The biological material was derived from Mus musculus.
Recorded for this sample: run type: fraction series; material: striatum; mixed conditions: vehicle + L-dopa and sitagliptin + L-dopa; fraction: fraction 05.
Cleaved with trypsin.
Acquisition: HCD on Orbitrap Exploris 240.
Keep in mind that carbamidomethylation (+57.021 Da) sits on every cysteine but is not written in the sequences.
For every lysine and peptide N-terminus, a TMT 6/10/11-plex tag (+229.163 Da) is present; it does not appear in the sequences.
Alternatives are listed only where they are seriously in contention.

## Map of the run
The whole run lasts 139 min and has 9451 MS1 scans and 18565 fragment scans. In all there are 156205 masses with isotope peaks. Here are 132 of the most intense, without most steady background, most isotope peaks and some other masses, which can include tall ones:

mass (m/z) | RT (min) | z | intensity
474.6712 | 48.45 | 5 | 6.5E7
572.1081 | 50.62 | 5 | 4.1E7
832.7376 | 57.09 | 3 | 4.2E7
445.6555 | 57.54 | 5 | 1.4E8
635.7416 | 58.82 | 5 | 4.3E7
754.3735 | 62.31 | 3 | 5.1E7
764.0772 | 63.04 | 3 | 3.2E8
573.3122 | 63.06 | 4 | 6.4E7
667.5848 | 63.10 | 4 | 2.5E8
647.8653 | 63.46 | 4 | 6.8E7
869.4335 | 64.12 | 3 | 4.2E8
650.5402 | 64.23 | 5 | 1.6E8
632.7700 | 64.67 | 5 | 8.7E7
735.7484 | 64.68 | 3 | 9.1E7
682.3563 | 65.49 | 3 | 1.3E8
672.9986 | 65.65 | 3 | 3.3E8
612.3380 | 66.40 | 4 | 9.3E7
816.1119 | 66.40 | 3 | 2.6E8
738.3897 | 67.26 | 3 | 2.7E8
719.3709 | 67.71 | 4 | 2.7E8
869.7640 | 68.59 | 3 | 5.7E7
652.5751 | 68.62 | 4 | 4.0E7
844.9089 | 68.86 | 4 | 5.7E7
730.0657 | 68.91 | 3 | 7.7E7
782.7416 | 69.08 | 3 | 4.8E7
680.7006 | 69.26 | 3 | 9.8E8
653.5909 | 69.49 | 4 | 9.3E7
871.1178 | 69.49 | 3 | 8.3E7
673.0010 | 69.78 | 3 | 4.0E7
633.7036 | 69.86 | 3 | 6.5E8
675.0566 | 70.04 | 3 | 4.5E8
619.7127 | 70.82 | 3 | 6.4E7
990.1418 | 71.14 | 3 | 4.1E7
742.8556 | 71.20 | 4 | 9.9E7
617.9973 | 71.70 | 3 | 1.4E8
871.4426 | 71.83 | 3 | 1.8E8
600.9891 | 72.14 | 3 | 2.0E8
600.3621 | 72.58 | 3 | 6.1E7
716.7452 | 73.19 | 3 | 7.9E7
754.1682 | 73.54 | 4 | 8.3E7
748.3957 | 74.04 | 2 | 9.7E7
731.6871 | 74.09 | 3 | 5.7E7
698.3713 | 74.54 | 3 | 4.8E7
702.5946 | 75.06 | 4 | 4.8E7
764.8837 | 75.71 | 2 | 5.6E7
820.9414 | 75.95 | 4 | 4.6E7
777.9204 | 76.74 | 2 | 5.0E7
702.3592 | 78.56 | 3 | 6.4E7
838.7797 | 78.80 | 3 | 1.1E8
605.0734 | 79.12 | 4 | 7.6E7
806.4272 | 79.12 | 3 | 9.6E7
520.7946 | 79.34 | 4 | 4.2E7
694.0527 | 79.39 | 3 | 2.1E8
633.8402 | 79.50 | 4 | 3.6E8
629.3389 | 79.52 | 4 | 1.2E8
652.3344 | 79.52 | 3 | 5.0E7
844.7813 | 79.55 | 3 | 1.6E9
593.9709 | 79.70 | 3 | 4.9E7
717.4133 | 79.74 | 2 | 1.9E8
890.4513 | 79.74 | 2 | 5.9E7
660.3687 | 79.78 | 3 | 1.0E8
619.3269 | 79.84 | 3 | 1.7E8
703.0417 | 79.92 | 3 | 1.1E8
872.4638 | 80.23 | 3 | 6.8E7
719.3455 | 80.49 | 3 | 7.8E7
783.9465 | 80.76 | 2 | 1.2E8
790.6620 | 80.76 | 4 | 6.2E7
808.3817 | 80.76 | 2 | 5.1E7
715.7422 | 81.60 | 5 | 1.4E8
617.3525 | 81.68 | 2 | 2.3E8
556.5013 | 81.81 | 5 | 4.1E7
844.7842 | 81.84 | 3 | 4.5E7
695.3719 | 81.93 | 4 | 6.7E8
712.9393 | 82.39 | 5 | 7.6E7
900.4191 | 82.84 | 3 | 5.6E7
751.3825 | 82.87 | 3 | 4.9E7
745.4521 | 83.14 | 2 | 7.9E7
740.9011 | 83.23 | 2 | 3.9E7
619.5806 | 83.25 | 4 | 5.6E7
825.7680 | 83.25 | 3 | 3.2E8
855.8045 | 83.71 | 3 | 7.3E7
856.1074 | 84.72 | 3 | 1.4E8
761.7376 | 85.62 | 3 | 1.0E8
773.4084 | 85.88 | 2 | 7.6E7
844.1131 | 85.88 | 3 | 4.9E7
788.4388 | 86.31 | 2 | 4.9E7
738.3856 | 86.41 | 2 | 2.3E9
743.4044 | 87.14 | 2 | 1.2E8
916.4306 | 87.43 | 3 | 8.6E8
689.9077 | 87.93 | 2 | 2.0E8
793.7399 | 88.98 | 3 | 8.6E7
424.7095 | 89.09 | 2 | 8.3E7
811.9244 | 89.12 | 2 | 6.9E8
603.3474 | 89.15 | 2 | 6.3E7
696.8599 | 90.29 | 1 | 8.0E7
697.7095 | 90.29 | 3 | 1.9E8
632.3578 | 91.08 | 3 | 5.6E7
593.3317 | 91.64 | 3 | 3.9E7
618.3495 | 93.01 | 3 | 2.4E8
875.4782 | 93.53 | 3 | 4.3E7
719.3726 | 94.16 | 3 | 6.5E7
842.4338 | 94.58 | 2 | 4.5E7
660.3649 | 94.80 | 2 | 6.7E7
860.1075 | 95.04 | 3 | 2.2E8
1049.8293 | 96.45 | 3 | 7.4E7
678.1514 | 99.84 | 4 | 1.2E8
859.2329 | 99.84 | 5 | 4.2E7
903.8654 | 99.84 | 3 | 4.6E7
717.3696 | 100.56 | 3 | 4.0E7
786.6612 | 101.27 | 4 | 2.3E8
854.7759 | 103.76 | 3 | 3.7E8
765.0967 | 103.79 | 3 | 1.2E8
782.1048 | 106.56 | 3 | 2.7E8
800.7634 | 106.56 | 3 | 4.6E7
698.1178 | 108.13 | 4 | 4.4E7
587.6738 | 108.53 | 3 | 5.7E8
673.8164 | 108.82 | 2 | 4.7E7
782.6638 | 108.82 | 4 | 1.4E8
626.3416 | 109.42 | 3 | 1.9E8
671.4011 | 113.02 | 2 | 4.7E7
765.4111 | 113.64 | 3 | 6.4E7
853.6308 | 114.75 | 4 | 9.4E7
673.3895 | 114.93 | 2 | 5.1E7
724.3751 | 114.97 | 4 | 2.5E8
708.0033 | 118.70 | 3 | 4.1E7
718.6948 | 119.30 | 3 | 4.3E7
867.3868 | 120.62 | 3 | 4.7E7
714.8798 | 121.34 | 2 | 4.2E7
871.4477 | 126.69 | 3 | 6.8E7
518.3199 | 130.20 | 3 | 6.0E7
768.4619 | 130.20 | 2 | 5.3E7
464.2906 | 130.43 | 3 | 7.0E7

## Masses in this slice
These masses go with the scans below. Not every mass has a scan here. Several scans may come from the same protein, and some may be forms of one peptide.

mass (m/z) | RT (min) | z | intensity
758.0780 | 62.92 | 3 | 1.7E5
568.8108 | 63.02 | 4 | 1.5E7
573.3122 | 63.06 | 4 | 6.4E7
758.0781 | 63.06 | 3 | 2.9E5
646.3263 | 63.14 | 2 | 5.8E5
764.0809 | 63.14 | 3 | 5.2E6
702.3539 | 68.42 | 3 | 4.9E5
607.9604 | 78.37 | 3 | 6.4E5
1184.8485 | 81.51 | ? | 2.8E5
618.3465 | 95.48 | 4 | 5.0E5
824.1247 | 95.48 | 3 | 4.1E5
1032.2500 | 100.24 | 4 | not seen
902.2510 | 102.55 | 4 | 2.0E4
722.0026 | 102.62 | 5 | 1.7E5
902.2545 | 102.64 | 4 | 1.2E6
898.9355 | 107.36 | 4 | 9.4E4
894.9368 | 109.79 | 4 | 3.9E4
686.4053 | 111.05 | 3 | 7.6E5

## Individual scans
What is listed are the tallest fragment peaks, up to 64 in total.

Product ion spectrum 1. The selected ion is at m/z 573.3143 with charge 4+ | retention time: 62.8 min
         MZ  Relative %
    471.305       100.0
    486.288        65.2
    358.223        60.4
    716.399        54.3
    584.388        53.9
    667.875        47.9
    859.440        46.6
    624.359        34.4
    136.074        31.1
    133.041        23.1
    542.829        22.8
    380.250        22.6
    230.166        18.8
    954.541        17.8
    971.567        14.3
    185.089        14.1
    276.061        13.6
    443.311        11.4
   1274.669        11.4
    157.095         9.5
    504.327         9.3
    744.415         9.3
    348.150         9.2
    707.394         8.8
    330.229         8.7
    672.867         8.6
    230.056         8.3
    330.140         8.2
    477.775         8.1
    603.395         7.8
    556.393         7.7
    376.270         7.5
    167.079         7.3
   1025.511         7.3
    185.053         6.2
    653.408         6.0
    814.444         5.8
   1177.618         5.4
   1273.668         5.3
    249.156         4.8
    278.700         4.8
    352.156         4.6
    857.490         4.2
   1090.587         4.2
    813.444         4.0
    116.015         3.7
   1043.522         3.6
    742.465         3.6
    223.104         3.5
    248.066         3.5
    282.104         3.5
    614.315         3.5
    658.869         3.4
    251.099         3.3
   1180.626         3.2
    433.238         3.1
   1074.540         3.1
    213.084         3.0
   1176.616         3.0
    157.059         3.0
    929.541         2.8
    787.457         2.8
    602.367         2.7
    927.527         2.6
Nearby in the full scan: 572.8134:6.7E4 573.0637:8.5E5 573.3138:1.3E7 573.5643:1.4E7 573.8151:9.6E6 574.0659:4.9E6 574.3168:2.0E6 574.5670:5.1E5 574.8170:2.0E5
Labelled peaks: y(1)+ +K 376.270; y(2)+ +Q 504.327; y(3)+ +V 603.395; y(4)++ +R 380.250; y(6)+ +PD 971.567; y(6)++ 486.288; y(7)++ +I 542.829; y(8)++ +Y 624.359; y(9)++ +S 667.875; y(10)++ +P 716.399; b(1)+ +Q 358.223; b(2)+ +L 471.305; b(3)+ +I 584.388; b(4)+ +C 744.415; b(5)+ +D 859.440; b(7)+ +PS 1043.522; y(4)-NH3+ 742.465; y(5)-NH3+ 857.490; y(6)-NH3+ 954.541; y(6)-NH3++ 477.775; y(9)-H2O++ 658.869; y(10)-H2O++ 707.394; b(7)-H2O+ 1025.511; a(1)+ 330.229; a(2)+ 443.311; a(3)+ 556.393; internal PS-CO 157.095; internal PS-H2O 167.079; internal PS 185.089; internal DP 213.084; internal SY-CO 223.104; internal CD-CO 248.066; internal SY 251.099; internal CD 276.061; internal PSY-H2O 330.140; internal PSY 348.150; imm. C(cam) 133.041; imm. Y 136.074; intact tag 230.166
Peptide: QLICDPSYIPDRVQK - 99%

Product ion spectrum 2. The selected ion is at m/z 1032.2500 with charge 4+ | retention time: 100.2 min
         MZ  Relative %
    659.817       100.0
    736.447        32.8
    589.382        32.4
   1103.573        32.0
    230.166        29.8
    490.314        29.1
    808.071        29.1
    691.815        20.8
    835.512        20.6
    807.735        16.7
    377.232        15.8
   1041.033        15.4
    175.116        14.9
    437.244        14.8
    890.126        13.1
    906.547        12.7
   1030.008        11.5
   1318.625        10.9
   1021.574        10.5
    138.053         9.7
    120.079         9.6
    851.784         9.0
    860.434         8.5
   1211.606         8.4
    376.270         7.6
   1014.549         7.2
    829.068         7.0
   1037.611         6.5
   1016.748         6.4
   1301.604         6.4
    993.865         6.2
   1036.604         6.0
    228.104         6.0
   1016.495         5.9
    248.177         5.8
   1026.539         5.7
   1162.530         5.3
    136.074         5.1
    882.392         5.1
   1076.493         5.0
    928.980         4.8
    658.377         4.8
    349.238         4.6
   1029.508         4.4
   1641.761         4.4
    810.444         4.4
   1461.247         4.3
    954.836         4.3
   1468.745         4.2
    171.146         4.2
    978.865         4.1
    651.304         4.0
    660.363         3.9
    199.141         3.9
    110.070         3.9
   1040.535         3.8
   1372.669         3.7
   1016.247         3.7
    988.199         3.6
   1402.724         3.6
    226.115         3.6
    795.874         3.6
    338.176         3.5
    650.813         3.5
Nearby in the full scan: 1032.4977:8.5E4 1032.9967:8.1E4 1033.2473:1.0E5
Labelled peaks: y(1)+ +R 175.116; y(2)+ +Y 338.176; y(3)+ +V 437.244; y(11)++ 691.815; y(19)+++ 829.068; b(1)+ +F 377.232; b(2)+ +L 490.314; b(3)+ +V 589.382; b(4)+ +F 736.447; b(5)+ +V 835.512; b(6)+ +A 906.547; b(7)+ +N[Deamidated] 1021.574; b(12)+ 1641.761; b(20)++ 1372.669; y(11)-CH4SO+ 1318.625; y(11)-CH4SO++ 659.817; a(1)+ 349.238; p-CH4SO++++ 1016.247; imm. F 120.079; imm. Y 136.074; intact tag 230.166; p-CH4SO++++ iso1 1016.495; p-CH4SO++++ iso2 1016.748
Peptide: FLVFVAN[Deamidated]FDENDPKTFEGVDPQNTSM[Oxidation]RDVYR - 80%; or another sequence or form - 20%

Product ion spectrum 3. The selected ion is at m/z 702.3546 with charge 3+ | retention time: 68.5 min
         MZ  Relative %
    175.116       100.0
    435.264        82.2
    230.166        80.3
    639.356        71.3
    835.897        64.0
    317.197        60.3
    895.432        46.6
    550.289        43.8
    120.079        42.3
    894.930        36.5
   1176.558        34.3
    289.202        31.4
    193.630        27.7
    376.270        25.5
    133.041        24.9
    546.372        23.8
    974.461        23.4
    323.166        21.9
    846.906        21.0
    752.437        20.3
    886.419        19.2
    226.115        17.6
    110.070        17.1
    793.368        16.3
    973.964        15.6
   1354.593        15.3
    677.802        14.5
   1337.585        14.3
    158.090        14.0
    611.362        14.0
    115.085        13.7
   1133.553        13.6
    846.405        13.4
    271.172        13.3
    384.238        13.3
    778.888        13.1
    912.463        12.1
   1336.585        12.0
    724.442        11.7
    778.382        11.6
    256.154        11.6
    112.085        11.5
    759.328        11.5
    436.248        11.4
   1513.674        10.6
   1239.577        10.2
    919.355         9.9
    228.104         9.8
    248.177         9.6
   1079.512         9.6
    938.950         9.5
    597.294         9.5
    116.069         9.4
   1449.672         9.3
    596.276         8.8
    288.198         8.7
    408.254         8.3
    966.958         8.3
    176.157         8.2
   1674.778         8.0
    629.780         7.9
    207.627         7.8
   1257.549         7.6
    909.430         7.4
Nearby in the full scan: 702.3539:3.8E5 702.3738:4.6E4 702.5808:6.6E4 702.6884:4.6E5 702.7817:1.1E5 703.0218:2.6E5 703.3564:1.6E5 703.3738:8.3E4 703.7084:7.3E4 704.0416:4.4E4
Labelled peaks: y(1)+ +R 175.116; y(2)+ +L 288.198; y(3)+ +F 435.264; y(4)+ +D 550.289; y(6)+ +QD 793.368; y(9)++ +PFR 597.294; y(13)++ 846.405; y(14)++ +P 894.930; b(1)+ +S 317.197; b(4)+ +PPQ 639.356; b(5)+ +I 752.437; b(6)+ +C 912.463; b(11)++ 778.382; b(12)++ +D 835.897; b(13)++ +F 909.430; y(1)-NH3+ 158.090; y(2)-NH3+ 271.172; y(8)-NH3+ 1079.512; y(9)-NH3+ 1176.558; y(10)-NH3+ 1336.585; y(11)-NH3+ 1449.672; y(13)-NH3+ 1674.778; y(14)-NH3++ 886.419; b(6)-NH3+ 895.432; a(1)+ 289.202; a(4)+ 611.362; a(5)+ 724.442; internal PQ 226.115; internal PPQ 323.166; internal PPQI 436.248; internal PPQIC 596.276; internal PFRQDD 759.328; imm. R-NH3 112.085; imm. F 120.079; imm. C(cam) 133.041; intact tag 230.166; b(11)++ iso1 778.888; y(13)++ iso1 846.906; y(10)-NH3+ iso1 1337.585
Peptide: SPPQICPFRQDDFLR - 99%

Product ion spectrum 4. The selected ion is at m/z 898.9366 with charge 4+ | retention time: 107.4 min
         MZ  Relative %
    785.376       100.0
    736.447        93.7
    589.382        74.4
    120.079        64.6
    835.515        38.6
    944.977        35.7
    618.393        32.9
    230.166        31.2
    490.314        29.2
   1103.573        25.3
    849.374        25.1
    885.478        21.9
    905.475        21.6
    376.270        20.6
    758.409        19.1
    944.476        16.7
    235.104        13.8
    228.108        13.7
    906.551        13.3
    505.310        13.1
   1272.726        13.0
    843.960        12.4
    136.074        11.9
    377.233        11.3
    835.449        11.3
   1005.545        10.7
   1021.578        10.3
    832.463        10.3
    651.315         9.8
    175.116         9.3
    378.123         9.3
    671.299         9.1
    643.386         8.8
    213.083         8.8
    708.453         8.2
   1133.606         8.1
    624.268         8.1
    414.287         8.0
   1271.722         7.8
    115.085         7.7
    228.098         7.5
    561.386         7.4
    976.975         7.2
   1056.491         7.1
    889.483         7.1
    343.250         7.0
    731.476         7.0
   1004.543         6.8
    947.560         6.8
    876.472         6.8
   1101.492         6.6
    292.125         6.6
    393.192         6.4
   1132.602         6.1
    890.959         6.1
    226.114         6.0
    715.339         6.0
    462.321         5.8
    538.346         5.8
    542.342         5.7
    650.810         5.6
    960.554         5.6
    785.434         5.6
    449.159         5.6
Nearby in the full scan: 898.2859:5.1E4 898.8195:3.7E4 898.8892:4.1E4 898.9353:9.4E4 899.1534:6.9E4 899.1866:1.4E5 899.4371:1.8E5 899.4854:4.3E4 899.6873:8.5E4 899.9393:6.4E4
Labelled peaks: y(1)+ +R 175.116; y(5)+ 624.268; y(7)+ +PQ 849.374; y(15)+++ 651.315; b(1)+ +F 377.233; b(2)+ +L 490.314; b(3)+ +V 589.382; b(4)+ +F 736.447; b(5)+ +V 835.515; b(6)+ +A 906.551; b(7)+ +N[Deamidated] 1021.578; y(7)-CH4SO+ 785.376; y(10)-CH4SO+ 1056.491; b(7)-NH3+ 1004.543; a(2)+ 462.321; a(3)+ 561.386; a(4)+ 708.453; internal N[Deamidated]FD 378.123; internal AN[Deamidated]FD 449.159; internal PKTFE 832.463; internal PKTFEG 889.483; imm. F 120.079; intact tag 230.166
Peptide: FLVFVAN[Deamidated]FDENDPKTFEGVDPQNTSM[Oxidation]R - 75%; or FLVFVANFDEN[Deamidated]DPKTFEGVDPQNTSM[Oxidation]R - 5%; or FLVFVANFDENDPKTFEGVDPQNTSM[Oxidation]R via the M+1 peak - 5%
A deamidated peptide is hard to tell from a heavier isotope of the unmodified one.

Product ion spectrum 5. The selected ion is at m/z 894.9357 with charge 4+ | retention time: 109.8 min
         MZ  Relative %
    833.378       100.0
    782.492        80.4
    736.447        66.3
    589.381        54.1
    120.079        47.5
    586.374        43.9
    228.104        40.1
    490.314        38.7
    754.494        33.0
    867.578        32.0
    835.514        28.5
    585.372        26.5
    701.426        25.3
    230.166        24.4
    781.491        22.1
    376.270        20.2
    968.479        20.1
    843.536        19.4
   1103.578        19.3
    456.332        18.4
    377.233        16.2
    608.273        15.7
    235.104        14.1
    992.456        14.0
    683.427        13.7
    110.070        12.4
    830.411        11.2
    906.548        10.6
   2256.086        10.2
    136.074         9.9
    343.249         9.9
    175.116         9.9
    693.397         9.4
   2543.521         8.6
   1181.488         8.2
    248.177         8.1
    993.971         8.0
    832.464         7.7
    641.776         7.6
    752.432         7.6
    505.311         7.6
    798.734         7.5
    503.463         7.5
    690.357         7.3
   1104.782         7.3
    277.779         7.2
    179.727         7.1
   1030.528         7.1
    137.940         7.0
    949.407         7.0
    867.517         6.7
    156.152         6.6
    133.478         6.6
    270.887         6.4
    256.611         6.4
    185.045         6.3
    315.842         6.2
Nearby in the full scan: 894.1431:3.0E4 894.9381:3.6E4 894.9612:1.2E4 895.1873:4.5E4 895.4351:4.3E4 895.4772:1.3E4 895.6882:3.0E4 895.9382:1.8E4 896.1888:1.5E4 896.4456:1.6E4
Labelled peaks: y(1)+ +R 175.116; y(5)+ 608.273; y(7)+ +PQ 833.378; y(15)++ 968.479; b(1)+ +F 377.233; b(2)+ +L 490.314; b(3)+ +V 589.381; b(4)+ +F 736.447; b(5)+ +V 835.514; b(6)+ +A 906.548; internal PKTFE 832.464; imm. F 120.079; intact tag 230.166
Peptide: FLVFVANFDEN[Deamidated]DPKTFEGVDPQNTSMR - 40%; or FLVFVAN[Deamidated]FDENDPKTFEGVDPQNTSMR - 40%; or FLVFVANFDENDPKTFEGVDPQNTSMR via the M+1 peak - 5%
A deamidated peptide is hard to tell from a heavier isotope of the unmodified one.

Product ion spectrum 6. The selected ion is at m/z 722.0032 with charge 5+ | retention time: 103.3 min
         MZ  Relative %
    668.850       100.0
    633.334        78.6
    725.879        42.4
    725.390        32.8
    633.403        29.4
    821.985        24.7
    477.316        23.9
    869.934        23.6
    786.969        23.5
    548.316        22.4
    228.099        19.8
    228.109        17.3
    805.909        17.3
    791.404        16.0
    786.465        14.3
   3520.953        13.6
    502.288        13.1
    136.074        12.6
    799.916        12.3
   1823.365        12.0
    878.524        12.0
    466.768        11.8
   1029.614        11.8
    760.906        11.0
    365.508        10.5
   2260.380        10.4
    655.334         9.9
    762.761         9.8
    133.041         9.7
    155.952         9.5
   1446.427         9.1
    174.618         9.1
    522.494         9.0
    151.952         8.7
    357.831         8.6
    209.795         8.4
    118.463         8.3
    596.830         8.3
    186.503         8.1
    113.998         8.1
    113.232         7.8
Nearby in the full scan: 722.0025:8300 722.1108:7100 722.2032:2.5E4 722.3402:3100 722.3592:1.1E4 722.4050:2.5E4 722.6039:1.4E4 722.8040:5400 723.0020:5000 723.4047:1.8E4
Labelled peaks: y(2)+ +TK 477.316; y(4)+ +GV 633.403; y(11)++ 786.465; y(12)++ +A 821.985; y(13)++ +I 878.524; b(4)++ 466.768; b(5)++ +A 502.288; b(7)++ +FD 633.334; b(8)++ +A 668.850; b(9)++ +I 725.390; imm. C(cam) 133.041; y(11)++ iso1 786.969
Peptide: SKEEAFDAICQLIAGKEPANIGVTK - 90%

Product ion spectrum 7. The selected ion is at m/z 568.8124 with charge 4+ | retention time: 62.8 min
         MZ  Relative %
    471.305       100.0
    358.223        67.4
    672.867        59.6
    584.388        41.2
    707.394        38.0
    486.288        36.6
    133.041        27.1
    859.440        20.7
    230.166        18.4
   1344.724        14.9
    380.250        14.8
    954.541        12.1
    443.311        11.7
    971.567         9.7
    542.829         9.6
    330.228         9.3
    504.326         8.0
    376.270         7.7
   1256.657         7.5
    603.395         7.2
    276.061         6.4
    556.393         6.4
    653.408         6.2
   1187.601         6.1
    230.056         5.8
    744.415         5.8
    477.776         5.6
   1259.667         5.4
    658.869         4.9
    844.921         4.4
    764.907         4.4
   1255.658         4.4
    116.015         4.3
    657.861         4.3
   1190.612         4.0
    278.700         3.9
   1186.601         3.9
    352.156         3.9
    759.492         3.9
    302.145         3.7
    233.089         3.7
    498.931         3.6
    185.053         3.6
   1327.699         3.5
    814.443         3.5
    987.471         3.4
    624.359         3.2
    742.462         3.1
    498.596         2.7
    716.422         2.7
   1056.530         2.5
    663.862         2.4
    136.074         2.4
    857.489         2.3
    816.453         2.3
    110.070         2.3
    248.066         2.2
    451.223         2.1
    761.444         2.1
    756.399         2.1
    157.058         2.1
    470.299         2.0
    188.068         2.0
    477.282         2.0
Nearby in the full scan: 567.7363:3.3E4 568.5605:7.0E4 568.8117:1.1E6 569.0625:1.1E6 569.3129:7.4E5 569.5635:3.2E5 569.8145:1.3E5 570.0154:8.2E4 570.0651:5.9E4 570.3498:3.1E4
Compared with scan 1, the neutral mass is about 18.01 Da lighter. Shared peaks include scan 1's y(1)+, y(2)+, y(3)+, y(4)++, y(6)+, y(6)++, y(7)++ and y(8)++. Shifted by that mass, divided by the ion's charge: scan 1's y(9)++ to 658.869, y(10)++ to 707.394.
Labelled peaks: y(1)+ +K 376.270; y(2)+ +Q 504.326; y(3)+ +V 603.395; y(4)+ +R 759.492; y(4)++ 380.250; y(6)+ +PD 971.567; y(6)++ 486.288; y(7)++ +I 542.829; y(8)++ +Y 624.359; y(9)++ +S[Dehydrated] 658.869; y(10)++ +P 707.394; y(11)++ +D 764.907; y(12)++ +C 844.921; b(1)+ +Q 358.223; b(2)+ +L 471.305; b(3)+ +I 584.388; b(4)+ +C 744.415; b(5)+ +D 859.440; y(4)-NH3+ 742.462; y(5)-NH3+ 857.489; y(6)-NH3+ 954.541; y(6)-H2O++ 477.282; y(6)-NH3++ 477.776; y(11)-NH3++ 756.399; a(1)+ 330.228; a(2)+ 443.311; a(3)+ 556.393; a(4)+ 716.422; internal S[Dehydrated]Y 233.089; internal CD-CO 248.066; internal CD 276.061; imm. C(cam) 133.041; imm. Y 136.074; intact tag 230.166
Peptide: QLICDPS[Dehydrated]YIPDRVQK - 90%

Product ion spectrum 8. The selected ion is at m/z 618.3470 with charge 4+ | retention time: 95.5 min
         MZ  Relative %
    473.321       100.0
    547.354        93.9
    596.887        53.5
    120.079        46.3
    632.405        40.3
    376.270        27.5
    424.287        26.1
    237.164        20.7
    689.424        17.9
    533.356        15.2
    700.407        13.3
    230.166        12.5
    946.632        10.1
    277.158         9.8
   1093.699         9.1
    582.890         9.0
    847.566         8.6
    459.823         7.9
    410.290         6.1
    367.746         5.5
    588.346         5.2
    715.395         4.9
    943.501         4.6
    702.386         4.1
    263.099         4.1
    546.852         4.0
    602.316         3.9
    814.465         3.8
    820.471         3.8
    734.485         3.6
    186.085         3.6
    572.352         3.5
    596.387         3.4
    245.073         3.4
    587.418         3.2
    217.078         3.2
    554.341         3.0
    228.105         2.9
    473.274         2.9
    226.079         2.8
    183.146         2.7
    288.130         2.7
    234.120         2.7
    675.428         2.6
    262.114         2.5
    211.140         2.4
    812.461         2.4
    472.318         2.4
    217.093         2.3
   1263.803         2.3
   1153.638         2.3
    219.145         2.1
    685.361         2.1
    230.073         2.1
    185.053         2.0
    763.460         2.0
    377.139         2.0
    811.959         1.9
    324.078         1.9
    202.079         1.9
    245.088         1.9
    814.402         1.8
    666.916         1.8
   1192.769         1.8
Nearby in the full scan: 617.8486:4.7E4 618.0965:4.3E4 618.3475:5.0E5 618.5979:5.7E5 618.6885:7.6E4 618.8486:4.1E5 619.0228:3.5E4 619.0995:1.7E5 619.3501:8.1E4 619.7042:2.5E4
Labelled peaks: y(1)+ +K 376.270; y(2)+ +P 473.321; y(2)++ 237.164; y(3)+ +D 588.346; y(4)+ +N 702.386; b(1)+ +K 587.418; b(2)+ +F 734.485; b(2)++ 367.746; b(3)+ +L 847.566; b(3)++ 424.287; b(4)+ +V 946.632; b(5)+ +F 1093.699; b(5)++ 547.354; b(6)+ +V 1192.769; b(6)++ 596.887; b(7)+ +A 1263.803; b(7)++ 632.405; b(8)++ +N 689.424; b(10)++ +FD 820.471; y(4)-NH3+ 685.361; y(5)-NH3+ 814.402; b(10)-NH3++ 811.959; internal AN 186.085; internal ND-CO 202.079; internal DE-CO 217.078; internal ND 230.073; internal NF-CO 234.120; internal DE 245.073; internal NF 262.114; internal FD 263.099; internal NFD 377.139; imm. F 120.079; intact tag 230.166; b(10)-NH3++ iso1 812.461
Peptide: KFLVFVANFDENDPK - 99%
Probable second peptide in the scan: LAGTQPLEVLEAVQR (3+, m/z 618.35): y(4)+ 473.274; b(4)+ 572.352; y(5)+ 602.316; b(5)+ 700.407; y(6)+ 715.395; y(7)+ 814.465; y(8)+ 943.501; y(10)+ 1153.638

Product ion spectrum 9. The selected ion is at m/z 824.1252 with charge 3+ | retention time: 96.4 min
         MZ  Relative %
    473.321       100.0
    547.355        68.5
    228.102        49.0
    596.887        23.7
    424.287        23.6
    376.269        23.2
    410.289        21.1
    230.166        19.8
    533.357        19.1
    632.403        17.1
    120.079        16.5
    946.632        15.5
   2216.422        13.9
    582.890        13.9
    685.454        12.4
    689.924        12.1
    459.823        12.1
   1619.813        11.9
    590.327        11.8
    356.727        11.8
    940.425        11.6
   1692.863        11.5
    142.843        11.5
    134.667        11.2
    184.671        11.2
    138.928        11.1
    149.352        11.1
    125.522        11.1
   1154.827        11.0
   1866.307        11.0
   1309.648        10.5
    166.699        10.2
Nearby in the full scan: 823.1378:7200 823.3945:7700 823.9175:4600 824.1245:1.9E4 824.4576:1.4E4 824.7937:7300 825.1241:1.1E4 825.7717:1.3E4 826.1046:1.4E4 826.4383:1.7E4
The same neutral mass as scan 8, at another charge. Recurring here: scan 8's b(3)++, b(4)+, b(5)++, b(6)++, b(7)++, y(1)+ and y(2)+.
Labelled peaks: y(1)+ +K 376.269; y(2)+ +P 473.321; b(3)++ +KFL 424.287; b(4)+ +V 946.632; b(5)++ +F 547.355; b(6)++ +V 596.887; b(7)++ +A 632.403; imm. F 120.079; intact tag 230.166
Peptide: KFLVFVANFDENDPK - 99%

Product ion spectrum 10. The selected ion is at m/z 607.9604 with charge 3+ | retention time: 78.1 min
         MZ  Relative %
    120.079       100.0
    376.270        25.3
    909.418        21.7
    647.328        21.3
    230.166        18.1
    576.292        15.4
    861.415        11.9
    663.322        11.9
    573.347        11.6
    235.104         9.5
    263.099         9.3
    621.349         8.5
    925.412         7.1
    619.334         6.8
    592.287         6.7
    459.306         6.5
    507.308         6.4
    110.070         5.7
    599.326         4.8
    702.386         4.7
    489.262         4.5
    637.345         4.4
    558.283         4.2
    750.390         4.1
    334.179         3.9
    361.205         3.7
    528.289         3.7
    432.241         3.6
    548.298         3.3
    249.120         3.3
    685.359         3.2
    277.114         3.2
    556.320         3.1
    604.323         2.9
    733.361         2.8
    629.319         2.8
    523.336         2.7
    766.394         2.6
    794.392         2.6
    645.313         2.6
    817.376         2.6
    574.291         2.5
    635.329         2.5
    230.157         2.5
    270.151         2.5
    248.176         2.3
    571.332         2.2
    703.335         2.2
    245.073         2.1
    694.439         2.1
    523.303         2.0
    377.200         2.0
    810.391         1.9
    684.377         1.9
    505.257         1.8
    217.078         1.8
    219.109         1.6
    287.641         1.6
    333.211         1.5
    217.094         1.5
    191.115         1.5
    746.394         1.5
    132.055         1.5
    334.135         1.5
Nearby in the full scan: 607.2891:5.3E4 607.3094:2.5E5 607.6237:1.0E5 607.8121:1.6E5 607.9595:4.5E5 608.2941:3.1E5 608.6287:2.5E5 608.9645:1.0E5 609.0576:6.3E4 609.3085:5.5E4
Labelled peaks: y(1)+ +K 376.270; y(2)+ +M[Oxidation] 523.303; y(3)+ +N 637.345; b(1)+ +M 361.205; b(2)+ +A 432.241; b(3)+ +G 489.262; b(4)+ +S 576.292; b(5)+ +A 647.328; b(6)+ +F 794.392; b(7)+ +D 909.418; y(2)-CH4SO+ 459.306; y(3)-CH4SO+ 573.347; y(3)-H2O+ 619.334; y(4)-CH4SO+ 702.386; b(4)-H2O+ 558.283; b(5)-H2O+ 629.319; a(1)+ 333.211; a(4)+ 548.298; internal AF-CO 191.115; internal AF 219.109; internal FD-CO 235.104; internal FE-CO 249.120; internal FD 263.099; internal FE 277.114; internal AFD 334.135; imm. F 120.079; intact tag 230.166
Peptide: MAGSAFDFENM[Oxidation]K - 75%; or M[Oxidation]AGSAFDFENMK - 25%
Same sequence; the site is what is uncertain.

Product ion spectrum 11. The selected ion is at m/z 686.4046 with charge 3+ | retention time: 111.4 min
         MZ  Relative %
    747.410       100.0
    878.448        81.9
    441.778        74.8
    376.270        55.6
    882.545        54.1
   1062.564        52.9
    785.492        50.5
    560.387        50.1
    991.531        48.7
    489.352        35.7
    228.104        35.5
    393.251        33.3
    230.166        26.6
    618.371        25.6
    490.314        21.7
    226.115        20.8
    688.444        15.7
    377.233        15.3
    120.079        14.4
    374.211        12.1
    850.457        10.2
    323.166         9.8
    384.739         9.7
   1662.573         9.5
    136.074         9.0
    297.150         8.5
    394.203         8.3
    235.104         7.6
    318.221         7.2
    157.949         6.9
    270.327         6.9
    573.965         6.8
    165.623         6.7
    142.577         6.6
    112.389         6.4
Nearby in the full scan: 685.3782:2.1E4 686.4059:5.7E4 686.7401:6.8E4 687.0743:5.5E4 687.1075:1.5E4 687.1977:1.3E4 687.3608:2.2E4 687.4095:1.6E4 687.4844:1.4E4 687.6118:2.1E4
Labelled peaks: y(1)+ +K 376.270; y(2)+ +I 489.352; y(3)+ +A 560.387; y(4)+ +Q 688.444; y(5)+ +P 785.492; y(5)++ 393.251; y(6)+ +P 882.545; y(6)++ 441.778; b(1)+ +F 377.233; b(2)+ +L 490.314; b(3)+ +Q 618.371; b(4)+ +E 747.410; b(5)+ +M 878.448; b(6)+ +L 991.531; b(7)+ +A 1062.564; y(5)-NH3++ 384.739; a(5)+ 850.457; internal PQ 226.115; internal PQA 297.150; internal PPQ 323.166; internal PPQA 394.203; imm. F 120.079; intact tag 230.166
Peptide: FLQEMLAIPPQAIK - 99%

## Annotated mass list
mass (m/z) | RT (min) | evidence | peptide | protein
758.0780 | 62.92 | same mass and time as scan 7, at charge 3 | QLICDPS[Dehydrated]YIPDRVQK | Gdi1
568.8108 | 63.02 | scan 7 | QLICDPS[Dehydrated]YIPDRVQK | Gdi1
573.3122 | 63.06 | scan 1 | QLICDPSYIPDRVQK | Gdi1
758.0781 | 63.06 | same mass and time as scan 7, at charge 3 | QLICDPS[Dehydrated]YIPDRVQK | Gdi1
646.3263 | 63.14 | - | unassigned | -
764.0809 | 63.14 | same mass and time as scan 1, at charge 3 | QLICDPSYIPDRVQK | Gdi1
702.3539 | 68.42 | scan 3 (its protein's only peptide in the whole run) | SPPQICPFRQDDFLR | Dennd6b (rests on one peptide)
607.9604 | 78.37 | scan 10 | MAGSAFDFENM[Oxidation]K (site uncertain) | Gdi1
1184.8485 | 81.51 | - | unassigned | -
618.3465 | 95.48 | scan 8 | KFLVFVANFDENDPK | Gdi1
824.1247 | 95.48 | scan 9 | KFLVFVANFDENDPK | Gdi1
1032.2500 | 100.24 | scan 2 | FLVFVAN[Deamidated]FDENDPKTFEGVDPQNTSM[Oxidation]RDVYR (uncertain) | Gdi1, if the peptide is right
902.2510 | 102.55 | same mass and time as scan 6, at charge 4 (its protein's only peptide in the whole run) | SKEEAFDAICQLIAGKEPANIGVTK | Tppp3 (rests on one peptide)
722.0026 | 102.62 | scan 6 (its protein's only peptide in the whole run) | SKEEAFDAICQLIAGKEPANIGVTK | Tppp3 (rests on one peptide)
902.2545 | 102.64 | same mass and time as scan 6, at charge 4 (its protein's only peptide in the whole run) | SKEEAFDAICQLIAGKEPANIGVTK | Tppp3 (rests on one peptide)
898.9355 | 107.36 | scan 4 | FLVFVAN[Deamidated]FDENDPKTFEGVDPQNTSM[Oxidation]R (uncertain) | Gdi1
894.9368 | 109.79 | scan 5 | FLVFVANFDEN[Deamidated]DPKTFEGVDPQNTSMR (uncertain) | Gdi1
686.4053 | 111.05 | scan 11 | FLQEMLAIPPQAIK | Tdrd7

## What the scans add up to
- Scans 1, 4, 5, 7, 8, 9 and 10: 4 peptides of Rab GDP dissociation inhibitor alpha (Gdi1, P50396). These scans cover residues 142-169, 279-293 and 424-435 of its 447 residues. Scan 2 may belong here too.